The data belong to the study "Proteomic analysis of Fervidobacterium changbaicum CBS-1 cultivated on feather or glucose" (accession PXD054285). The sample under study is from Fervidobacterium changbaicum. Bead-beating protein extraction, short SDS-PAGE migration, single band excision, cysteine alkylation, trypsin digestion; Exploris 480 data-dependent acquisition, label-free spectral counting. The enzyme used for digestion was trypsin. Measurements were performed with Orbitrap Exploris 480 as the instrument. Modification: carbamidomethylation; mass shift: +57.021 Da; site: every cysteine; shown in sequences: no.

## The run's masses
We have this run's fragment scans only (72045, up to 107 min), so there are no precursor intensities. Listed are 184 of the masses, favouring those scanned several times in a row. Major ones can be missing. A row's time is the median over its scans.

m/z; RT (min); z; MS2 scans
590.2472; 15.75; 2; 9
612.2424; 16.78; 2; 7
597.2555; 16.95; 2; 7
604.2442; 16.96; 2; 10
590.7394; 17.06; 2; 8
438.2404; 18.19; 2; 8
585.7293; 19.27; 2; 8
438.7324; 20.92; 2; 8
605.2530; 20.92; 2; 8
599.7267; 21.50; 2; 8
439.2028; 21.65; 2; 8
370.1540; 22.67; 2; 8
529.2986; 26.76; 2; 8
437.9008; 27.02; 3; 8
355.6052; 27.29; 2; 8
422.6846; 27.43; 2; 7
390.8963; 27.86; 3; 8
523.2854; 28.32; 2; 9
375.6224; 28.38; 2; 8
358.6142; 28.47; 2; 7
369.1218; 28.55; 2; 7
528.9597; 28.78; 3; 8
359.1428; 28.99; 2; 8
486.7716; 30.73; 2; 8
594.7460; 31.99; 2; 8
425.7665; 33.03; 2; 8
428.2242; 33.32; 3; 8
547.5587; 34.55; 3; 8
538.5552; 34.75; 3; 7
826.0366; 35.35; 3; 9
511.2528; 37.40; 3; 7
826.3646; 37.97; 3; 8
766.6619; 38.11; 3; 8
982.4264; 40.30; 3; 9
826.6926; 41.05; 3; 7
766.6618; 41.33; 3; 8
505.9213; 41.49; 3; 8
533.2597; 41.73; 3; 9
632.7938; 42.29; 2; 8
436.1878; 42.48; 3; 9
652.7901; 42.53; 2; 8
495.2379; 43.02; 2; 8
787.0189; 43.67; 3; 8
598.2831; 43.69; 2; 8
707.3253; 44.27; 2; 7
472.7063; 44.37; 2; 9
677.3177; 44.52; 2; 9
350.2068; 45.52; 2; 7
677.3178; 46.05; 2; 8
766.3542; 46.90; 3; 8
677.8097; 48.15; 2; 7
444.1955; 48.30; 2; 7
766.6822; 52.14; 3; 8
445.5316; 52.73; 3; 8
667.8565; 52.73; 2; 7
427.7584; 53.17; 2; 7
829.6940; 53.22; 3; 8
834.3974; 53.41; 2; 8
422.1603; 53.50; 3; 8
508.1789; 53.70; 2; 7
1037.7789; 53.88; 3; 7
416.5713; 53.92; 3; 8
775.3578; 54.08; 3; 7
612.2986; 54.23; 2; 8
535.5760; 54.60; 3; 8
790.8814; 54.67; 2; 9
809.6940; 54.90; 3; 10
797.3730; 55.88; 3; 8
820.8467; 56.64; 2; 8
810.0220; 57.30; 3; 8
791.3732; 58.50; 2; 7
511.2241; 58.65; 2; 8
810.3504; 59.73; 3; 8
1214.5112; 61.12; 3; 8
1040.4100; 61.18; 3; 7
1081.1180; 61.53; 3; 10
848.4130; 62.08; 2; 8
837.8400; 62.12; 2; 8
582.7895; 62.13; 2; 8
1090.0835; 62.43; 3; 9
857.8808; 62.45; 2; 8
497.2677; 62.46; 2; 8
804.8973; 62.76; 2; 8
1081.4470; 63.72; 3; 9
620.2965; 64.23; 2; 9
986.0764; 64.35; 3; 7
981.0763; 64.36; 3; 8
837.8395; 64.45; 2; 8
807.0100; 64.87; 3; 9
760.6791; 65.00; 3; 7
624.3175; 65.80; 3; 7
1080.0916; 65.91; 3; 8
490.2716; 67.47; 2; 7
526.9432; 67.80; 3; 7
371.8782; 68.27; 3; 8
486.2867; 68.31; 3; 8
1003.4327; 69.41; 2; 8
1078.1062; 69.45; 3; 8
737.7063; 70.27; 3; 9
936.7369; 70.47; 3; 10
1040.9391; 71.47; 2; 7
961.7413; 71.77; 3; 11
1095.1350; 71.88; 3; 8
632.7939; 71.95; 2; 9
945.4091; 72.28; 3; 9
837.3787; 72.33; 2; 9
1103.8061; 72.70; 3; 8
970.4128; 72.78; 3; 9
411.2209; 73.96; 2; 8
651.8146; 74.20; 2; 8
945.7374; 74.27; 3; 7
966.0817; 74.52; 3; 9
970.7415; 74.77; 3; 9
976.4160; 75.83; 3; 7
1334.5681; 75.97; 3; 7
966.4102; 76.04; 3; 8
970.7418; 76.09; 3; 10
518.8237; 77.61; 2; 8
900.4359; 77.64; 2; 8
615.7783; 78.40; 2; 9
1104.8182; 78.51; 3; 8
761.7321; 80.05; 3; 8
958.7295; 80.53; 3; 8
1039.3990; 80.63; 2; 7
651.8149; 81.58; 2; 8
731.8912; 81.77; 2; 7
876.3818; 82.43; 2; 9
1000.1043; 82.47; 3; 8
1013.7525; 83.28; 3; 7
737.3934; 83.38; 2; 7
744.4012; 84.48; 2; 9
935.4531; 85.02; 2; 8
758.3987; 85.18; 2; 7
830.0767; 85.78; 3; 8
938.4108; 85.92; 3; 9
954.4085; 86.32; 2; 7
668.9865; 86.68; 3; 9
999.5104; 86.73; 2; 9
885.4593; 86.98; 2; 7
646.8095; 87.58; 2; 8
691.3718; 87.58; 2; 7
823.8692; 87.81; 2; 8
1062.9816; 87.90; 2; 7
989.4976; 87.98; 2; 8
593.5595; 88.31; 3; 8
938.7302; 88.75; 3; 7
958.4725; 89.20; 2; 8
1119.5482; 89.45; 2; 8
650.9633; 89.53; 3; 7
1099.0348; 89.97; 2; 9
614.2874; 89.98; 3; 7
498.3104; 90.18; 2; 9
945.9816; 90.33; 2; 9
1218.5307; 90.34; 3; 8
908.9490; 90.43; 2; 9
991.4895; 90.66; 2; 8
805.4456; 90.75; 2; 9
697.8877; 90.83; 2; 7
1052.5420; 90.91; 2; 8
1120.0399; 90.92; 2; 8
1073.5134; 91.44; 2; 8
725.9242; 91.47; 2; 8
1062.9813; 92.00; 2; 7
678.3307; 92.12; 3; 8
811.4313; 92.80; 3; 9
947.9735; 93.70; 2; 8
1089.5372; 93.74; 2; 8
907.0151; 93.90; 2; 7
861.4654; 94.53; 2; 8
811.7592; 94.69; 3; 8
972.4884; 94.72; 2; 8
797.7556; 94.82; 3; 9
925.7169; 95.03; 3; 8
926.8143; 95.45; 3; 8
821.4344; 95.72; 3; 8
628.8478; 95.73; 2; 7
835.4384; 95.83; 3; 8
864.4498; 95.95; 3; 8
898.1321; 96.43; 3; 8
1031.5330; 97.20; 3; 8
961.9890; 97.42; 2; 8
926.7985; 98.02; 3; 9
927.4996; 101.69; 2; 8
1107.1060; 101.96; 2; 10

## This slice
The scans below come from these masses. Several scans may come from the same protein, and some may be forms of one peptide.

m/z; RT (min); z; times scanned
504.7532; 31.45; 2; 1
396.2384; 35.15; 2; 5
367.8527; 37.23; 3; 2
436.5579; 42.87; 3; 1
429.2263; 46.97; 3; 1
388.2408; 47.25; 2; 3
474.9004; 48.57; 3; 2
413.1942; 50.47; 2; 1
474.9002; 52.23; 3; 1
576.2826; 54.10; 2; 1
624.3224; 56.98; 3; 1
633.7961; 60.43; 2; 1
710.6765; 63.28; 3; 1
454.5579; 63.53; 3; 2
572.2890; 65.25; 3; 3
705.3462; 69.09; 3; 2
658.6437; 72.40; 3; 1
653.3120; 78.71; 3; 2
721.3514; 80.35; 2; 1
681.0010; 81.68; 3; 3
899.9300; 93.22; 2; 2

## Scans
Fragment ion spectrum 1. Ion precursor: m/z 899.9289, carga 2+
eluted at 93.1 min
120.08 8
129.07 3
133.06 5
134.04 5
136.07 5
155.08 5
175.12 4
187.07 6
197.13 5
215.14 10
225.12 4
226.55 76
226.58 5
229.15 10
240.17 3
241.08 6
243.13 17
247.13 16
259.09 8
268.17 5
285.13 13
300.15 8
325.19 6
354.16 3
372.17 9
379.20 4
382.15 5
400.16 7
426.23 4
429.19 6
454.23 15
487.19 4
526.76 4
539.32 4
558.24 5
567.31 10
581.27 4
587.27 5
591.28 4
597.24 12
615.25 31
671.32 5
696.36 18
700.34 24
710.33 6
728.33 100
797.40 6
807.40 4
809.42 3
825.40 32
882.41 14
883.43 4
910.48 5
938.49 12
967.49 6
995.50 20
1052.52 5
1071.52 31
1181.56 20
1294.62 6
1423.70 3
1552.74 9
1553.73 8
Assignments:
- 134.04: y1
- 247.13: y2
- 1071.52: y10
- 285.13: b2
- 400.16: b3
- 487.19: b4
- 615.25: b5
- 728.33: b6
- 825.40: b7
- 882.41: b8
- 995.50: b9
- 1052.52: b10
- 526.76: b10++
- 1181.56: b11
- 591.28: b11++
- 1294.62: b12
- 1423.70: b13
- 1552.74: b14
- 382.15: b3-H2O
- 597.24: b5-H2O
- 710.33: b6-H2O
- 700.34: a6
- 155.08: internal-PG
- 187.07: internal-GE
- 215.14: internal-EL-CO
- 225.12: internal-EL-H2O
- 241.08: internal-EE-H2O
- 243.13: internal-EL
- 259.09: internal-EE
- 268.17: internal-IPG
- 300.15: internal-IGE
- 325.19: internal-PGIG
- 354.16: internal-ELE-H2O
- 372.17: internal-ELE
- 426.23: internal-SQIP
- 429.19: internal-GELE
- 454.23: internal-PGIGE
- 567.31: internal-PGIGEL
- 120.08: immonium F
Plausible peptides:
1. HFDSQIPGIGELEEID: firm, 99%

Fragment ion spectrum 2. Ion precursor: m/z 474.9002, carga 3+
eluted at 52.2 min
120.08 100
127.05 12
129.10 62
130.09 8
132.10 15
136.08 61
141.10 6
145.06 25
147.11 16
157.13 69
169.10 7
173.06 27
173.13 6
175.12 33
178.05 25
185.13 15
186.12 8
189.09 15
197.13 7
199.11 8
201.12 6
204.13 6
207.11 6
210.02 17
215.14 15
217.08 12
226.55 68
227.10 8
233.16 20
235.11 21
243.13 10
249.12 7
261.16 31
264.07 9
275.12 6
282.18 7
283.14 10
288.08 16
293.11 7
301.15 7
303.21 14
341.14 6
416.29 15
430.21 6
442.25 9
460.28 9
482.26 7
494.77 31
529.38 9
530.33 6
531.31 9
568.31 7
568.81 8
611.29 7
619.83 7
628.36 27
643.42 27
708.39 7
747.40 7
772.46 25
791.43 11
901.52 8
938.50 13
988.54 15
Assignments:
- 175.12: y1
- 303.21: y2
- 416.29: y3
- 529.38: y4
- 643.42: y5
- 772.46: y6
- 901.52: y7
- 988.54: y8
- 494.77: y8++
- 568.31: y9++
- 173.06: b2
- 288.08: b3
- 442.25: y7-H2O++
- 145.06: a2
- 120.08: immonium F
- 568.81: y9++ isotope
Plausible peptides:
1. DGDFSEENLIKR: firm, 99%

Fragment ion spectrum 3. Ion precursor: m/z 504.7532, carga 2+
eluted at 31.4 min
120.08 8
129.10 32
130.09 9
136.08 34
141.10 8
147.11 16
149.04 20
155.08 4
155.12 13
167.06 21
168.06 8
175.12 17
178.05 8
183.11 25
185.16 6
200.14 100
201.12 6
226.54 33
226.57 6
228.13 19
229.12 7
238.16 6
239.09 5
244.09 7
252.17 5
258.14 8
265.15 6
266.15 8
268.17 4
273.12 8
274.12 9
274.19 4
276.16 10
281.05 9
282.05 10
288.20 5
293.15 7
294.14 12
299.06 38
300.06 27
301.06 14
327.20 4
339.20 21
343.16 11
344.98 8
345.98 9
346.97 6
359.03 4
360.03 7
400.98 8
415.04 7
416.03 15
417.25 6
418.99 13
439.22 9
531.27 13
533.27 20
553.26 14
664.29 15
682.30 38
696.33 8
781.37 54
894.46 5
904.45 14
Assignments:
- 147.11: y1
- 276.16: y2
- 439.22: y3
- 553.26: y4
- 682.30: y5
- 781.37: y6
- 894.46: y7
- 228.13: b2
- 327.20: b3
- 129.10: y1-H2O
- 130.09: y1-NH3
- 258.14: y2-H2O
- 664.29: y5-H2O
- 200.14: a2
- 343.16: internal-VEN
- 136.08: immonium Y
Plausible peptides:
1. NLVENYEK: firm, 99%

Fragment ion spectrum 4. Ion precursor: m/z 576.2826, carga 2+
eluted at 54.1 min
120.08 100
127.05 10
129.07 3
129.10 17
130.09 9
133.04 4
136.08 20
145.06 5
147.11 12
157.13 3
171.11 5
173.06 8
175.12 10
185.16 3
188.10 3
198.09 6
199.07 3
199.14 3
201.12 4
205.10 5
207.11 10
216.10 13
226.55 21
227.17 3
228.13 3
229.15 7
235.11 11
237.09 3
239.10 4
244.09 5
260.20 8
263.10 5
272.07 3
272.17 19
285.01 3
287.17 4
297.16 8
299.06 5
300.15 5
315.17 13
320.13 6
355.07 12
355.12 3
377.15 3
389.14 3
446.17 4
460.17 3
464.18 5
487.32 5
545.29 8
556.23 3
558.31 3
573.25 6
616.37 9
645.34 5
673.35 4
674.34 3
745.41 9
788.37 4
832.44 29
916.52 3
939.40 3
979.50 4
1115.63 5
Assignments:
- 147.11: y1
- 260.20: y2
- 487.32: y4
- 616.37: y5
- 745.41: y6
- 832.44: y7
- 979.50: y8
- 173.06: b2
- 320.13: b3
- 129.10: y1-H2O
- 130.09: y1-NH3
- 389.14: b4-H2O
- 145.06: a2
- 460.17: internal-SEEN
- 120.08: immonium F
Plausible peptides:
1. GDFSEENLIK: firm, 99%

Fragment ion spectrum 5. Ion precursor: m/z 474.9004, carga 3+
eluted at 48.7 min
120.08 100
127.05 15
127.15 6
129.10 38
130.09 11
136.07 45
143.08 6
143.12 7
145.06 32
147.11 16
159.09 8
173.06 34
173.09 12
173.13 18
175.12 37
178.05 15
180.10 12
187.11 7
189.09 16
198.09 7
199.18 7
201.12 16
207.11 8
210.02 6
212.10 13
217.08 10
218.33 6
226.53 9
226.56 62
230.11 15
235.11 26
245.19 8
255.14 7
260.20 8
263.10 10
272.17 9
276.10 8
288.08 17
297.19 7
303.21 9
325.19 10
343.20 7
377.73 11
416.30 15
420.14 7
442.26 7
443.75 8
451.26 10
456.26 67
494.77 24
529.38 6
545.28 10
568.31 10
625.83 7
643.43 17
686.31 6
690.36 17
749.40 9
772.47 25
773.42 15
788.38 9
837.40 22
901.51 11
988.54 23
Same precursor as scan 2, but 4 min earlier. The peaks in common include scan 2's y3, y4, y5, y6, y7, y8, y8++ and y9++.
Assignments:
- 175.12: y1
- 416.30: y3
- 529.38: y4
- 643.43: y5
- 772.47: y6
- 901.51: y7
- 451.26: y7++
- 988.54: y8
- 494.77: y8++
- 568.31: y9++
- 173.06: b2
- 288.08: b3
- 377.73: y6-H2O++
- 442.26: y7-H2O++
- 145.06: a2
- 120.08: immonium F
Plausible peptides:
1. DGDFSEENLIKR: firm, 99%

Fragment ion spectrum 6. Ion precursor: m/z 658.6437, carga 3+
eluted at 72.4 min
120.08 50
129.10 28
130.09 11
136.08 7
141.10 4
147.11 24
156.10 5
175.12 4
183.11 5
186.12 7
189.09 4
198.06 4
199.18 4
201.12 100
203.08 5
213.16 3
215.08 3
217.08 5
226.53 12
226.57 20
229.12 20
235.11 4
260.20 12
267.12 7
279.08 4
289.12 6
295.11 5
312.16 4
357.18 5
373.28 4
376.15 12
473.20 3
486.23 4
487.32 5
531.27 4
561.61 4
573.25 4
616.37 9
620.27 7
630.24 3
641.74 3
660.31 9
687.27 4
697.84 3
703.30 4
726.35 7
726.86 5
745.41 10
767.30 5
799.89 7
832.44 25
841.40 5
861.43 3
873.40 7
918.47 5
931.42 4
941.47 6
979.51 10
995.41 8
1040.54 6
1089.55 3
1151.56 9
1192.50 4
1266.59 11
Relative to scan 4, the neutral mass is about 822.36 Da heavier. Shared peaks include that scan's y1, y2, y4, y5, y6, y7 and y8. Moved by the same mass: that scan's b2 to 995.41 (b9 here).
Assignments:
- 147.11: y1
- 260.20: y2
- 373.28: y3
- 487.32: y4
- 616.37: y5
- 745.41: y6
- 832.44: y7
- 979.51: y8
- 1151.56: y10
- 1266.59: y11
- 697.84: y12++
- 726.35: y13++
- 799.89: y14++
- 873.40: y15++
- 229.12: b2
- 376.15: b3
- 995.41: b9
- 129.10: y1-H2O
- 130.09: y1-NH3
- 841.40: y15-CH4SO++
- 312.16: b3-CH4SO
- 931.42: b9-CH4SO
- 201.12: a2
- 186.12: internal-GK
- 189.09: internal-SE-CO
- 217.08: internal-SE
- 235.11: internal-FS
- 267.12: internal-M(ox)F-CO
- 295.11: internal-M(ox)F
- 357.18: internal-ENL
- 120.08: immonium F
Plausible peptides:
1. DIM(ox)FGKDGDFSEENLIK: firm, 99%

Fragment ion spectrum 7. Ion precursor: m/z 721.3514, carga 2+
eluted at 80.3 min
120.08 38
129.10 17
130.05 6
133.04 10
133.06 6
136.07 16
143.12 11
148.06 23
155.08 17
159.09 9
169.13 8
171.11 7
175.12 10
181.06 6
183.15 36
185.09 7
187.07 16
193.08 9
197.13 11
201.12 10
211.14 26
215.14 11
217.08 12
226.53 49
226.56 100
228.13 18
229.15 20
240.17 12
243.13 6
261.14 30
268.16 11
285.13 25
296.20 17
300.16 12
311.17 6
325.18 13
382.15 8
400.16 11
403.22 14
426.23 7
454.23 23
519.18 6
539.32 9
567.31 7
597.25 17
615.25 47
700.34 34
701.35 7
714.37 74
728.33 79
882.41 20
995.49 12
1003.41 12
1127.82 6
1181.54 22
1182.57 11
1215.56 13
Relative to scan 1, this peptide measures about 357.15 Da lighter. The peaks in common include that scan's b2, b3, b5, b6, b8 and b9. Shifted by that mass: scan 1's y10 to 714.37 (y7 here).
Assignments:
- 148.06: y1
- 261.14: y2
- 714.37: y7
- 285.13: b2
- 400.16: b3
- 615.25: b5
- 728.33: b6
- 882.41: b8
- 995.49: b9
- 130.05: y1-H2O
- 243.13: y2-H2O
- 382.15: b3-H2O
- 597.25: b5-H2O
- 700.34: a6
- 228.13: internal-GIG
- 268.16: internal-IPG
- 300.16: internal-IGE
- 325.18: internal-PGIG
- 426.23: internal-SQIP
- 454.23: internal-PGIGE
- 567.31: internal-PGIGEL
- 120.08: immonium F
Plausible peptides:
1. HFDSQIPGIGELE: firm, 99%

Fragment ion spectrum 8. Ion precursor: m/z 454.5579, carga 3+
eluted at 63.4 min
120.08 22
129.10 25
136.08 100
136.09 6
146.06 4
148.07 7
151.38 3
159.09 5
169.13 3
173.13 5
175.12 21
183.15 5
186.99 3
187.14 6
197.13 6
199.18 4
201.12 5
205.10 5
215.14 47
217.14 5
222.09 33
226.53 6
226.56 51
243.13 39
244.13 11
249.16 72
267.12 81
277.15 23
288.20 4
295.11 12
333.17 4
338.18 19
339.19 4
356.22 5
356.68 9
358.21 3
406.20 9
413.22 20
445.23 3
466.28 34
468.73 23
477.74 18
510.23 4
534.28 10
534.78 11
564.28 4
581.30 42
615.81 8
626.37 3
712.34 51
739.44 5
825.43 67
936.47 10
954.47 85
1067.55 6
Assignments:
- 175.12: y1
- 338.18: y2
- 466.28: y3
- 581.30: y4
- 712.34: y5
- 356.68: y5++
- 825.43: y6
- 413.22: y6++
- 954.47: y7
- 477.74: y7++
- 1067.55: y8
- 534.28: y8++
- 615.81: y9++
- 295.11: b2
- 564.28: y4-NH3
- 936.47: y7-H2O
- 468.73: y7-H2O++
- 267.12: a2
- 215.14: internal-IE-CO
- 243.13: internal-IE
- 249.16: internal-YI-CO
- 277.15: internal-YI
- 356.22: internal-IEL
- 406.20: internal-YIE
- 136.08: immonium Y
- 534.78: y8++ isotope
Plausible peptides:
1. MYIELMDKYR: firm, 99%

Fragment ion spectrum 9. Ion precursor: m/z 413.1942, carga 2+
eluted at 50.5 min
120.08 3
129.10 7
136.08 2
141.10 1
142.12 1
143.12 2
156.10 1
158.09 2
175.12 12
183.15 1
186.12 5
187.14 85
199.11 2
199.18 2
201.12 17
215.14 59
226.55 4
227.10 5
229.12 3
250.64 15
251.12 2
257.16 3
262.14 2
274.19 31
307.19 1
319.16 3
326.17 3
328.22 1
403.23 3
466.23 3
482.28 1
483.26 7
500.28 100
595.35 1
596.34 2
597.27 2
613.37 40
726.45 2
Assignments:
- 262.14: y2
- 319.16: y3
- 466.23: y4
- 597.27: y5
- 229.12: b2
- 201.12: a2
- 120.08: immonium F
Plausible peptides:
1. DIMFGKD: tentative, 60%

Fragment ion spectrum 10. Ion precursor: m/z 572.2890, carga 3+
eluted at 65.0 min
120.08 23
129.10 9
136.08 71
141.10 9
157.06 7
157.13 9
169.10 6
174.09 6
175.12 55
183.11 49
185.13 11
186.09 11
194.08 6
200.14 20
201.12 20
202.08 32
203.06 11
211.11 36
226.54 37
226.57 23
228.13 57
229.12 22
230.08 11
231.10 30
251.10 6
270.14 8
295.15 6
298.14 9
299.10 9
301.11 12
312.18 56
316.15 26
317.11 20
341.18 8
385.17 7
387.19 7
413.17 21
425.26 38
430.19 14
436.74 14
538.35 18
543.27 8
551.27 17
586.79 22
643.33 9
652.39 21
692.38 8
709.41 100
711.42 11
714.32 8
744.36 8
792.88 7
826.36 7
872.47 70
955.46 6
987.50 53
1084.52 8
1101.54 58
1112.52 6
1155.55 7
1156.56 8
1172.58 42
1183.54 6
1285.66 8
Assignments:
- 175.12: y1
- 312.18: y2
- 425.26: y3
- 538.35: y4
- 652.39: y5
- 709.41: y6
- 872.47: y7
- 436.74: y7++
- 987.50: y8
- 1101.54: y9
- 551.27: y9++
- 1172.58: y10
- 586.79: y10++
- 1285.66: y11
- 643.33: y11++
- 744.36: y13++
- 228.13: b2
- 430.19: b4
- 295.15: y2-NH3
- 692.38: y6-NH3
- 1084.52: y9-NH3
- 1155.55: y10-NH3
- 792.88: y14-NH3++
- 211.11: b2-NH3
- 298.14: b3-NH3
- 413.17: b4-NH3
- 200.14: a2
- 157.13: internal-LA-CO
- 174.09: internal-NS-CO
- 185.13: internal-LA
- 186.09: internal-AN
- 201.12: internal-DL-CO
- 202.08: internal-NS
- 203.06: internal-SD
- 229.12: internal-DL
- 230.08: internal-ND
- 299.10: internal-NSD-H2O
- 301.11: internal-AND
- 316.15: internal-SDL
- 317.11: internal-NSD
- 387.19: internal-SDLA
- 136.08: immonium Y
- 1156.56: y10-NH3 isotope
Plausible peptides:
1. LNSDLANDYGNLLHR: firm, 99%

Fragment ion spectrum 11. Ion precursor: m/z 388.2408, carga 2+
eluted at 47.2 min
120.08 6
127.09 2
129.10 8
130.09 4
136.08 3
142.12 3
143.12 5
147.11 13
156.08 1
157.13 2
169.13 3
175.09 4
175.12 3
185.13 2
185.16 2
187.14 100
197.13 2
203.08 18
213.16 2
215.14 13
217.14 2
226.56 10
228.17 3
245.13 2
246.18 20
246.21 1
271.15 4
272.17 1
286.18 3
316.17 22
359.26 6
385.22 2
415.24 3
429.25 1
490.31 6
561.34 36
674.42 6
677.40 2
Assignments:
- 147.11: y1
- 246.18: y2
- 359.26: y3
- 490.31: y4
- 561.34: y5
- 674.42: y6
- 215.14: b2
- 286.18: b3
- 129.10: y1-H2O
- 130.09: y1-NH3
- 228.17: y2-H2O
- 197.13: b2-H2O
- 187.14: a2
- 157.13: internal-LA-CO
- 175.09: internal-AM-CO
- 185.13: internal-LA
- 185.16: internal-IV-CO
- 203.08: internal-AM
- 213.16: internal-IV
- 217.14: internal-MI-CO
- 245.13: internal-MI
- 316.17: internal-LAM
- 415.24: internal-AMIV
- 429.25: internal-LAMI
Plausible peptides:
1. TLAMIVK: firm, 99%

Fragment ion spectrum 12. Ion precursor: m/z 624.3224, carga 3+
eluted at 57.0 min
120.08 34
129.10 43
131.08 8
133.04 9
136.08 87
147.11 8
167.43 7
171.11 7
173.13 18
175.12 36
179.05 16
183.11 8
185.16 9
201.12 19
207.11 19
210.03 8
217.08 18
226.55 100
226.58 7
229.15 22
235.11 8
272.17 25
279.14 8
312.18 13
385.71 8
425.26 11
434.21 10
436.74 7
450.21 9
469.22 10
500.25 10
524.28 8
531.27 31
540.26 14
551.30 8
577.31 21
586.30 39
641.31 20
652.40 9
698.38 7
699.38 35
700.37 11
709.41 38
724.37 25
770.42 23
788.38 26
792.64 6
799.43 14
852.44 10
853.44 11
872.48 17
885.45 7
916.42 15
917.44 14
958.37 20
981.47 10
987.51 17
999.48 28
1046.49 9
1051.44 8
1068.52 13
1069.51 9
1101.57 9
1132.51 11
Against scan 10, the neutral mass is about 156.10 Da heavier. Recurring here: scan 10's y1, y2, y3, y5, y6, y7, y7++ and y8. Shifted by that mass: that scan's b4 to 586.30 (b5 here).
Assignments:
- 175.12: y1
- 312.18: y2
- 425.26: y3
- 652.40: y5
- 709.41: y6
- 872.48: y7
- 436.74: y7++
- 987.51: y8
- 586.30: b5
- 699.38: b6
- 770.42: b7
- 385.71: b7++
- 999.48: b9
- 500.25: b9++
- 434.21: b8-NH3++
- 981.47: b9-H2O
- 136.08: immonium Y
Plausible peptides:
1. RLNSDLANDYGNLLHR: firm, 99%

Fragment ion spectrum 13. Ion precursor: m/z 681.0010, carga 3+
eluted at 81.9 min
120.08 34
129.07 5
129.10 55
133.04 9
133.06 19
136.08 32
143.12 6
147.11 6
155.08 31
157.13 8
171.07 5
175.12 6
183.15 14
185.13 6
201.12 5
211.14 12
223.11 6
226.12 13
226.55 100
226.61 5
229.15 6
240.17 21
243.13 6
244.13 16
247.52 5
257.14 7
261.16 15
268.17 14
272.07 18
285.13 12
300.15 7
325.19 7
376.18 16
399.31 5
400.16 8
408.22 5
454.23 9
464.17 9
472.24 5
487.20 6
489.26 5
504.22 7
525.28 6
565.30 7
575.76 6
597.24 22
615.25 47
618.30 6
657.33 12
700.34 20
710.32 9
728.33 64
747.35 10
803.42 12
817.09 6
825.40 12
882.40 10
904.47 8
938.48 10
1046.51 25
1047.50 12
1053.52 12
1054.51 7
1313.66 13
Compared with scan 1, this peptide measures about 242.14 Da heavier. The peaks in common include that scan's b2, b3, b4, b5, b6, b7 and b8. Moved by the same mass: scan 1's y1 to 376.18 (y3 here), y2 to 489.26 (y4 here), y10 to 1313.66 (y12 here).
Assignments:
- 133.06: y1
- 261.16: y2
- 376.18: y3
- 489.26: y4
- 618.30: y5
- 747.35: y6
- 1046.51: y9
- 1313.66: y12
- 657.33: y12++
- 285.13: b2
- 400.16: b3
- 487.20: b4
- 615.25: b5
- 728.33: b6
- 825.40: b7
- 882.40: b8
- 244.13: y2-NH3
- 472.24: y4-NH3
- 597.24: b5-H2O
- 710.32: b6-H2O
- 257.14: a2
- 700.34: a6
- 155.08: internal-PG
- 183.15: internal-IP-CO
- 211.14: internal-IP
- 243.13: internal-EL
- 268.17: internal-IPG
- 300.15: internal-IGE
- 325.19: internal-PGIG
- 454.23: internal-PGIGE
- 120.08: immonium F
Plausible peptides:
1. HFDSQIPGIGELEEIDKN: firm, 99%

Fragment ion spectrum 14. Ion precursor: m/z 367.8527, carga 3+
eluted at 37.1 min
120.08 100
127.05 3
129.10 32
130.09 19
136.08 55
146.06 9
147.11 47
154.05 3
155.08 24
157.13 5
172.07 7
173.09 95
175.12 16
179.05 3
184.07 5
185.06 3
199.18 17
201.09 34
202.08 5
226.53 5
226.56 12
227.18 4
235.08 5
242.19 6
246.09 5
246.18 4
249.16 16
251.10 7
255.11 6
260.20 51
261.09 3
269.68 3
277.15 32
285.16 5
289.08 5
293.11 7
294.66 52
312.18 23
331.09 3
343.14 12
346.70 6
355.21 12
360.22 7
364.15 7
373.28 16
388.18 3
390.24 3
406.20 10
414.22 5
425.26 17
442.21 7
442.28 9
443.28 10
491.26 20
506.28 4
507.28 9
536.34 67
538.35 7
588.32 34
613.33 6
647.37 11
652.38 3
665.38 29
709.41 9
Against scan 10, the neutral mass is about 613.31 Da lighter. Recurring here: that scan's y1, y2, y3, y4 and y6.
Assignments:
- 175.12: y1
- 312.18: y2
- 425.26: y3
- 538.35: y4
- 269.68: y4++
- 709.41: y6
- 355.21: y6++
- 346.70: y6-NH3++
- 202.08: a2
- 136.08: immonium Y
Plausible peptides:
1. NDYGNLLHR: good, 90%

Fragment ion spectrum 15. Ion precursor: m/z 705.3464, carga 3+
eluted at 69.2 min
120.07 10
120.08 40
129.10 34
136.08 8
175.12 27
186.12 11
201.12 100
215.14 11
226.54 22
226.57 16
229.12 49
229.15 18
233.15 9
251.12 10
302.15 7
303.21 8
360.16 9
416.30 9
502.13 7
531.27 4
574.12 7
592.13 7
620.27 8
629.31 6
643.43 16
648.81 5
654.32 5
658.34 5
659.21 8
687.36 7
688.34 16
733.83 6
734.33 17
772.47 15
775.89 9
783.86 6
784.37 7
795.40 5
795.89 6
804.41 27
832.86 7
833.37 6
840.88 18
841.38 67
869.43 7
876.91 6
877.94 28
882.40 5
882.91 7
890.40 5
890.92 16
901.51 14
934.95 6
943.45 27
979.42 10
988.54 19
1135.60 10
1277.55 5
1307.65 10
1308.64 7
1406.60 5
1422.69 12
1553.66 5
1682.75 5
Relative to scan 5, this peptide measures about 691.34 Da heavier. Shared peaks include scan 5's y1, y3, y5, y6, y7 and y8. Shifted by that mass: scan 5's b3 to 979.42 (b9 here).
Assignments:
- 175.12: y1
- 303.21: y2
- 416.30: y3
- 643.43: y5
- 772.47: y6
- 901.51: y7
- 988.54: y8
- 1135.60: y9
- 1307.65: y11
- 1422.69: y12
- 775.89: y13++
- 804.41: y14++
- 877.94: y15++
- 943.45: y16++
- 629.31: y16+++
- 229.12: b2
- 360.16: b3
- 979.42: b9
- 795.40: y14-H2O++
- 795.89: y14-NH3++
- 869.43: y15-NH3++
- 934.95: y16-NH3++
- 201.12: a2
- 186.12: internal-GK
- 120.08: immonium F
Plausible peptides:
1. DIMFGKDGDFSEENLIKR: firm, 99%

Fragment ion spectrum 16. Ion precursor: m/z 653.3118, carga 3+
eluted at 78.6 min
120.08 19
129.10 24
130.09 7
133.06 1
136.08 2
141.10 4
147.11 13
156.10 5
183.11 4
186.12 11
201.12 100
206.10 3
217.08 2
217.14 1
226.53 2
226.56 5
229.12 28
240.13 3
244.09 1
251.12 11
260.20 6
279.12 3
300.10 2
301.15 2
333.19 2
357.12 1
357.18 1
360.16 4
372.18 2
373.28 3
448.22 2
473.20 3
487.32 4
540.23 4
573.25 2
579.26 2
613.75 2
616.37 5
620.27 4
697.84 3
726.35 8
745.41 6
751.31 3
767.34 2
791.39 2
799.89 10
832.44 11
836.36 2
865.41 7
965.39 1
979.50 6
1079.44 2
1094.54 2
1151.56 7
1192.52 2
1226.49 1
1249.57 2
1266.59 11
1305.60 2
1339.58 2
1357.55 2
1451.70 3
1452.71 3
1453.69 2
Relative to scan 6, this peptide measures about 16.00 Da lighter. Recurring here: scan 6's y5, y6, y7, y10, y11, y12++, y13++ and y14++. Shifted by that mass, divided by the ion's charge: scan 6's b3 to 360.16, y15++ to 865.41.
Assignments:
- 147.11: y1
- 260.20: y2
- 373.28: y3
- 487.32: y4
- 616.37: y5
- 745.41: y6
- 832.44: y7
- 1094.54: y9
- 1151.56: y10
- 1266.59: y11
- 697.84: y12++
- 1451.70: y13
- 726.35: y13++
- 799.89: y14++
- 865.41: y15++
- 229.12: b2
- 360.16: b3
- 129.10: y1-H2O
- 130.09: y1-NH3
- 1249.57: y11-NH3
- 201.12: a2
- 186.12: internal-GK
- 217.08: internal-SE
- 244.09: internal-EN
- 251.12: internal-MF-CO
- 279.12: internal-MF
- 301.15: internal-GKD
- 333.19: internal-FGK
- 357.18: internal-ENL
- 448.22: internal-FGKD
- 120.08: immonium F
- 1452.71: y13 isotope
Plausible peptides:
1. DIMFGKDGDFSEENLIK: firm, 99%

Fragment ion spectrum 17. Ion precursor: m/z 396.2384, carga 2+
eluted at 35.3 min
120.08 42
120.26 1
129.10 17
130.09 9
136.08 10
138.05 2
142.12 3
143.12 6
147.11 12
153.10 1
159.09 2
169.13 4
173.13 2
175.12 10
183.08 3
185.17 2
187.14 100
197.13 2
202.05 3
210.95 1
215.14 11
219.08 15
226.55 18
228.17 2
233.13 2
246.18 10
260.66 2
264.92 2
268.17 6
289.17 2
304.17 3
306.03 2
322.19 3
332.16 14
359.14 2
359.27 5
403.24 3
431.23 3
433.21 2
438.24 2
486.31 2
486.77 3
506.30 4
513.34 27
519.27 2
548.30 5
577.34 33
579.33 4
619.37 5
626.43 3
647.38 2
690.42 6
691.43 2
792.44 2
Compared with scan 11, this peptide measures about 16.00 Da heavier. Shared peaks include that scan's b2, y1, y2 and y3. Shifted by that mass: that scan's y4 to 506.30, y5 to 577.34, y6 to 690.42.
Assignments:
- 147.11: y1
- 246.18: y2
- 359.27: y3
- 506.30: y4
- 577.34: y5
- 289.17: y5++
- 690.42: y6
- 215.14: b2
- 433.21: b4
- 129.10: y1-H2O
- 130.09: y1-NH3
- 513.34: y5-CH4SO
- 626.43: y6-CH4SO
- 197.13: b2-H2O
- 268.17: b3-H2O
- 187.14: a2
- 219.08: internal-AM(ox)
- 332.16: internal-LAM(ox)
- 431.23: internal-AM(ox)IV
Plausible peptides:
1. TLAM(ox)IVK: firm, 99%

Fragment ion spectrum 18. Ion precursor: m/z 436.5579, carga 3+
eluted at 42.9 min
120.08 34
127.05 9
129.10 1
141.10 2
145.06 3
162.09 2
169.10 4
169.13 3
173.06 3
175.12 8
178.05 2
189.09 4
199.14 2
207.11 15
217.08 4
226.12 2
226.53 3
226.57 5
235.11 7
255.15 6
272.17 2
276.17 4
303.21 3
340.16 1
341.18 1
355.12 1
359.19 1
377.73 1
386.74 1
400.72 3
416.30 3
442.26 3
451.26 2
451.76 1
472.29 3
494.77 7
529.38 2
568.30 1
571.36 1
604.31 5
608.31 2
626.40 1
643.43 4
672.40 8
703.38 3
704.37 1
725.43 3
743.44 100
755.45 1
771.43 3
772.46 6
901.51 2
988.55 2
Relative to scan 2, the neutral mass is about 115.03 Da lighter. The peaks in common include that scan's y3, y4, y5, y6, y7, y8, y8++ and y9++. Moved by the same mass: that scan's b3 to 173.06 (b2 here).
Assignments:
- 175.12: y1
- 303.21: y2
- 416.30: y3
- 529.38: y4
- 643.43: y5
- 772.46: y6
- 386.74: y6++
- 901.51: y7
- 451.26: y7++
- 988.55: y8
- 494.77: y8++
- 568.30: y9++
- 173.06: b2
- 626.40: y5-NH3
- 755.45: y6-NH3
- 377.73: y6-H2O++
- 442.26: y7-H2O++
- 145.06: a2
- 120.08: immonium F
Plausible peptides:
1. GDFSEENLIKR: firm, 99%

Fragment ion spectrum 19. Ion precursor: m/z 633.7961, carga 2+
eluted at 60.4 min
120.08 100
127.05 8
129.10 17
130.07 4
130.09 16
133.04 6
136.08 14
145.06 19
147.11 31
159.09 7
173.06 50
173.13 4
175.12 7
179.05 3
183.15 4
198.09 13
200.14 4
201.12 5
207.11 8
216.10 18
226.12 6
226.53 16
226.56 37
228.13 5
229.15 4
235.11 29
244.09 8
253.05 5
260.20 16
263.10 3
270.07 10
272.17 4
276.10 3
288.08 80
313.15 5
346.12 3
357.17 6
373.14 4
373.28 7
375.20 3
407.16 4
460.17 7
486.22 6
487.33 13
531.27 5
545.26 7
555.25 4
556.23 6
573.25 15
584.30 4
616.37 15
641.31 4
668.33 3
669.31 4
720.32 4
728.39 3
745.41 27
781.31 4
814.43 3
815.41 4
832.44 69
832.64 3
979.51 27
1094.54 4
Compared with scan 4, this peptide measures about 115.03 Da heavier. The peaks in common include scan 4's y1, y2, y4, y6, y7 and y8. Shifted by that mass: that scan's b2 to 288.08 (b3 here).
Assignments:
- 147.11: y1
- 260.20: y2
- 373.28: y3
- 487.33: y4
- 745.41: y6
- 832.44: y7
- 979.51: y8
- 1094.54: y9
- 173.06: b2
- 288.08: b3
- 129.10: y1-H2O
- 130.09: y1-NH3
- 728.39: y6-NH3
- 814.43: y7-H2O
- 815.41: y7-NH3
- 270.07: b3-H2O
- 145.06: a2
- 200.14: internal-NL-CO
- 207.11: internal-FS-CO
- 216.10: internal-EN-CO
- 228.13: internal-NL
- 235.11: internal-FS
- 244.09: internal-EN
- 263.10: internal-DF
- 346.12: internal-SEE
- 357.17: internal-ENL
- 373.14: internal-EEN
- 460.17: internal-SEEN
- 486.22: internal-EENL
- 120.08: immonium F
Plausible peptides:
1. DGDFSEENLIK: firm, 99%

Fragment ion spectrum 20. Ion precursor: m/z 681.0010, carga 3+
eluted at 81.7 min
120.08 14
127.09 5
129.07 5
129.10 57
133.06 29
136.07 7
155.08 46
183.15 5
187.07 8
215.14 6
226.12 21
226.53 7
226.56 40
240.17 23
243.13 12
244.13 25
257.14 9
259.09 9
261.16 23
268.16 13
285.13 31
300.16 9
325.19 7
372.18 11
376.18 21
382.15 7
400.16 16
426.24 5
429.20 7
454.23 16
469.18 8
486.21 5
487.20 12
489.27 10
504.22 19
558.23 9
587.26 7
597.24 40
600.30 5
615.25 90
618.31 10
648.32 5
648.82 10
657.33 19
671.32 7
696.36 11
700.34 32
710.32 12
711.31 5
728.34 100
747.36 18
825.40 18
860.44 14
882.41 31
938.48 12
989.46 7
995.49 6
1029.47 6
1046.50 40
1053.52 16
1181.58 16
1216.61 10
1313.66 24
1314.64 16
Same precursor as scan 13 and at about the same time. The peaks in common include scan 13's y2, y3, y4, y5, y6, y9, y12 and y12++.
Assignments:
- 133.06: y1
- 261.16: y2
- 376.18: y3
- 489.27: y4
- 618.31: y5
- 747.36: y6
- 860.44: y7
- 1046.50: y9
- 1216.61: y11
- 1313.66: y12
- 657.33: y12++
- 285.13: b2
- 400.16: b3
- 487.20: b4
- 615.25: b5
- 728.34: b6
- 825.40: b7
- 882.41: b8
- 995.49: b9
- 244.13: y2-NH3
- 600.30: y5-H2O
- 1029.47: y9-NH3
- 648.82: y12-NH3++
- 382.15: b3-H2O
- 469.18: b4-H2O
- 597.24: b5-H2O
- 710.32: b6-H2O
- 711.31: b6-NH3
- 257.14: a2
- 587.26: a5
- 700.34: a6
- 127.09: internal-PG-CO
- 155.08: internal-PG
- 187.07: internal-GE
- 215.14: internal-EL-CO
- 243.13: internal-EL
- 259.09: internal-EE
- 268.16: internal-IPG
- 300.16: internal-IGE
- 325.19: internal-PGIG
- 372.18: internal-ELE
- 426.24: internal-SQIP
- 429.20: internal-GELE
- 454.23: internal-PGIGE
- 120.08: immonium F
Plausible peptides:
1. HFDSQIPGIGELEEIDKN: firm, 99%

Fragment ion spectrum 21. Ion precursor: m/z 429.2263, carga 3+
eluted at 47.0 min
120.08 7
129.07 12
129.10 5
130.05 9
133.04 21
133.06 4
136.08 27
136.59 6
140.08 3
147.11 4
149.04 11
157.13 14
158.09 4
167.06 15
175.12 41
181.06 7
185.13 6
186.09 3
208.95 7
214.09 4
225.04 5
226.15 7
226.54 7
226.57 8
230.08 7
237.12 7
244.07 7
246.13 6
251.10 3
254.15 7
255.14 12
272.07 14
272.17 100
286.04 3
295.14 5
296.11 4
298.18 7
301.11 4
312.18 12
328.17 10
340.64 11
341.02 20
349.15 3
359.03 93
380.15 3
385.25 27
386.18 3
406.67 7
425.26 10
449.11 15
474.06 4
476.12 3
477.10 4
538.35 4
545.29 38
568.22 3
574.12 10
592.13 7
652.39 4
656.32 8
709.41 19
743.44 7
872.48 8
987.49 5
Compared with scan 14, this peptide measures about 184.12 Da heavier. The peaks in common include scan 14's y1, y2, y3, y4 and y6.
Assignments:
- 175.12: y1
- 312.18: y2
- 425.26: y3
- 538.35: y4
- 652.39: y5
- 709.41: y6
- 872.48: y7
- 987.49: y8
- 185.13: b2
- 158.09: y1-NH3
- 157.13: a2
- 301.11: internal-AND
- 136.08: immonium Y
Plausible peptides:
1. LANDYGNLLHR: firm, 99%

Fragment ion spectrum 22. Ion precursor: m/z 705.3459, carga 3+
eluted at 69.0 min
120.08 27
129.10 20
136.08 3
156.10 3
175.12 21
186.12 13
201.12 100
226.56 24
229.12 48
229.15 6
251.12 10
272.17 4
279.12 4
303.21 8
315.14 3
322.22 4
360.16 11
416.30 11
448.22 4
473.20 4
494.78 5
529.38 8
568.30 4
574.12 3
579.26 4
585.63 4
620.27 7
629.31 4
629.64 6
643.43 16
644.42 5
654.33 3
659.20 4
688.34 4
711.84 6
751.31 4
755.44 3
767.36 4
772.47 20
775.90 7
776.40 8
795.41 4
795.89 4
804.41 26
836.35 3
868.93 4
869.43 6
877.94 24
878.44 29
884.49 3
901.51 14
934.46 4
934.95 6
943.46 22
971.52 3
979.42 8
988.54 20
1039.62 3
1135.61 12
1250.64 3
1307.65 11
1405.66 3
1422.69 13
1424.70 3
The same precursor as scan 15 and at about the same time. The peaks in common include that scan's y9, y11, y12, y13++, y14++, y15++, y16++ and y16+++.
Assignments:
- 175.12: y1
- 303.21: y2
- 416.30: y3
- 529.38: y4
- 643.43: y5
- 322.22: y5++
- 772.47: y6
- 901.51: y7
- 988.54: y8
- 494.78: y8++
- 1135.61: y9
- 568.30: y9++
- 1250.64: y10
- 1307.65: y11
- 654.33: y11++
- 1422.69: y12
- 711.84: y12++
- 775.90: y13++
- 804.41: y14++
- 877.94: y15++
- 585.63: y15+++
- 943.46: y16++
- 629.31: y16+++
- 229.12: b2
- 360.16: b3
- 979.42: b9
- 755.44: y6-NH3
- 884.49: y7-NH3
- 971.52: y8-NH3
- 1405.66: y12-NH3
- 795.41: y14-H2O++
- 795.89: y14-NH3++
- 868.93: y15-H2O++
- 869.43: y15-NH3++
- 934.95: y16-NH3++
- 201.12: a2
- 186.12: internal-GK
- 251.12: internal-MF-CO
- 279.12: internal-MF
- 448.22: internal-FGKD
- 120.08: immonium F
- 629.64: y16+++ isotope
- 776.40: y13++ isotope
- 878.44: y15++ isotope
Plausible peptides:
1. DIMFGKDGDFSEENLIKR: firm, 99%

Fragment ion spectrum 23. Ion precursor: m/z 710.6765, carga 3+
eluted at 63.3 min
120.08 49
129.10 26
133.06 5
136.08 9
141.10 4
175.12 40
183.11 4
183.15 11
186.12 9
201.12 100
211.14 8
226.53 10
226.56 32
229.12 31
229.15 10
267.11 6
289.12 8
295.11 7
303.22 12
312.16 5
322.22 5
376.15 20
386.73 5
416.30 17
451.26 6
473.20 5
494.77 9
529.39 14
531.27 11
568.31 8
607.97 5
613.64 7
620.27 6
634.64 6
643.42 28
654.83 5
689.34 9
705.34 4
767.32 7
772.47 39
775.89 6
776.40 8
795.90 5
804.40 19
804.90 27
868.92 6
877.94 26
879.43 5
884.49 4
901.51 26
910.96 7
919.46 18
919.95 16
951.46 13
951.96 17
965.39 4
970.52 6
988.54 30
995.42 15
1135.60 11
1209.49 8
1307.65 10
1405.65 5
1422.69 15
Relative to scan 15, this peptide measures about 15.99 Da heavier. Shared peaks include that scan's y7, y8, y9, y11, y12, y13++, y14++ and y15++. Shifted by that mass, divided by the ion's charge: that scan's b3 to 376.15, b9 to 995.42, y16++ to 951.46, y16+++ to 634.64.
Assignments:
- 175.12: y1
- 303.22: y2
- 416.30: y3
- 529.39: y4
- 643.42: y5
- 322.22: y5++
- 772.47: y6
- 386.73: y6++
- 901.51: y7
- 451.26: y7++
- 988.54: y8
- 494.77: y8++
- 1135.60: y9
- 568.31: y9++
- 1307.65: y11
- 1422.69: y12
- 775.89: y13++
- 804.40: y14++
- 877.94: y15++
- 951.46: y16++
- 634.64: y16+++
- 229.12: b2
- 376.15: b3
- 995.42: b9
- 884.49: y7-NH3
- 1405.65: y12-NH3
- 795.90: y14-NH3++
- 868.92: y15-H2O++
- 919.46: y16-CH4SO++
- 312.16: b3-CH4SO
- 201.12: a2
- 186.12: internal-GK
- 267.11: internal-M(ox)F-CO
- 295.11: internal-M(ox)F
- 120.08: immonium F
- 804.90: y14++ isotope
- 951.96: y16++ isotope
Plausible peptides:
1. DIM(ox)FGKDGDFSEENLIKR: firm, 99%

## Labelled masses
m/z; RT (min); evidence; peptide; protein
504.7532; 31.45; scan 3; NLVENYEK; metG
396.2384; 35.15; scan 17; TLAM(ox)IVK; metG
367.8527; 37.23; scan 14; NDYGNLLHR; metG
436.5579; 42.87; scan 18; GDFSEENLIKR; metG
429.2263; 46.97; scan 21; LANDYGNLLHR; metG
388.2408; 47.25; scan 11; TLAMIVK; metG
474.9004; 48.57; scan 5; DGDFSEENLIKR; metG
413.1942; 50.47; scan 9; DIMFGKD (uncertain); metG, if the peptide is right
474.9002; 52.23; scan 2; DGDFSEENLIKR; metG
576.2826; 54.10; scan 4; GDFSEENLIK; metG
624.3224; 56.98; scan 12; RLNSDLANDYGNLLHR; metG
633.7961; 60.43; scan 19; DGDFSEENLIK; metG
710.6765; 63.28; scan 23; DIM(ox)FGKDGDFSEENLIKR; metG
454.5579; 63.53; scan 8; MYIELMDKYR; metG
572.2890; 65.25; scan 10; LNSDLANDYGNLLHR; metG
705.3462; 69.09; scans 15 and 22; DIMFGKDGDFSEENLIKR; metG
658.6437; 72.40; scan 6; DIM(ox)FGKDGDFSEENLIK; metG
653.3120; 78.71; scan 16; DIMFGKDGDFSEENLIK; metG
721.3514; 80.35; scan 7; HFDSQIPGIGELE; metG
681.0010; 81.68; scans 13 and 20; HFDSQIPGIGELEEIDKN; metG
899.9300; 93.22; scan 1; HFDSQIPGIGELEEID; metG

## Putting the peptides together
- Scans 1, 2, 3, 4, 5, 6, 7, 8, 10, 11, 12, 13, 14, 15, 16, 17, 18, 19, 20, 21, 22 and 23: 16 peptides of Methionine--tRNA ligase (metG, A0ABX5QQR1). These scans cover residues 329-393 and 397-406 of its 655 residues. Scan 9 may belong here too.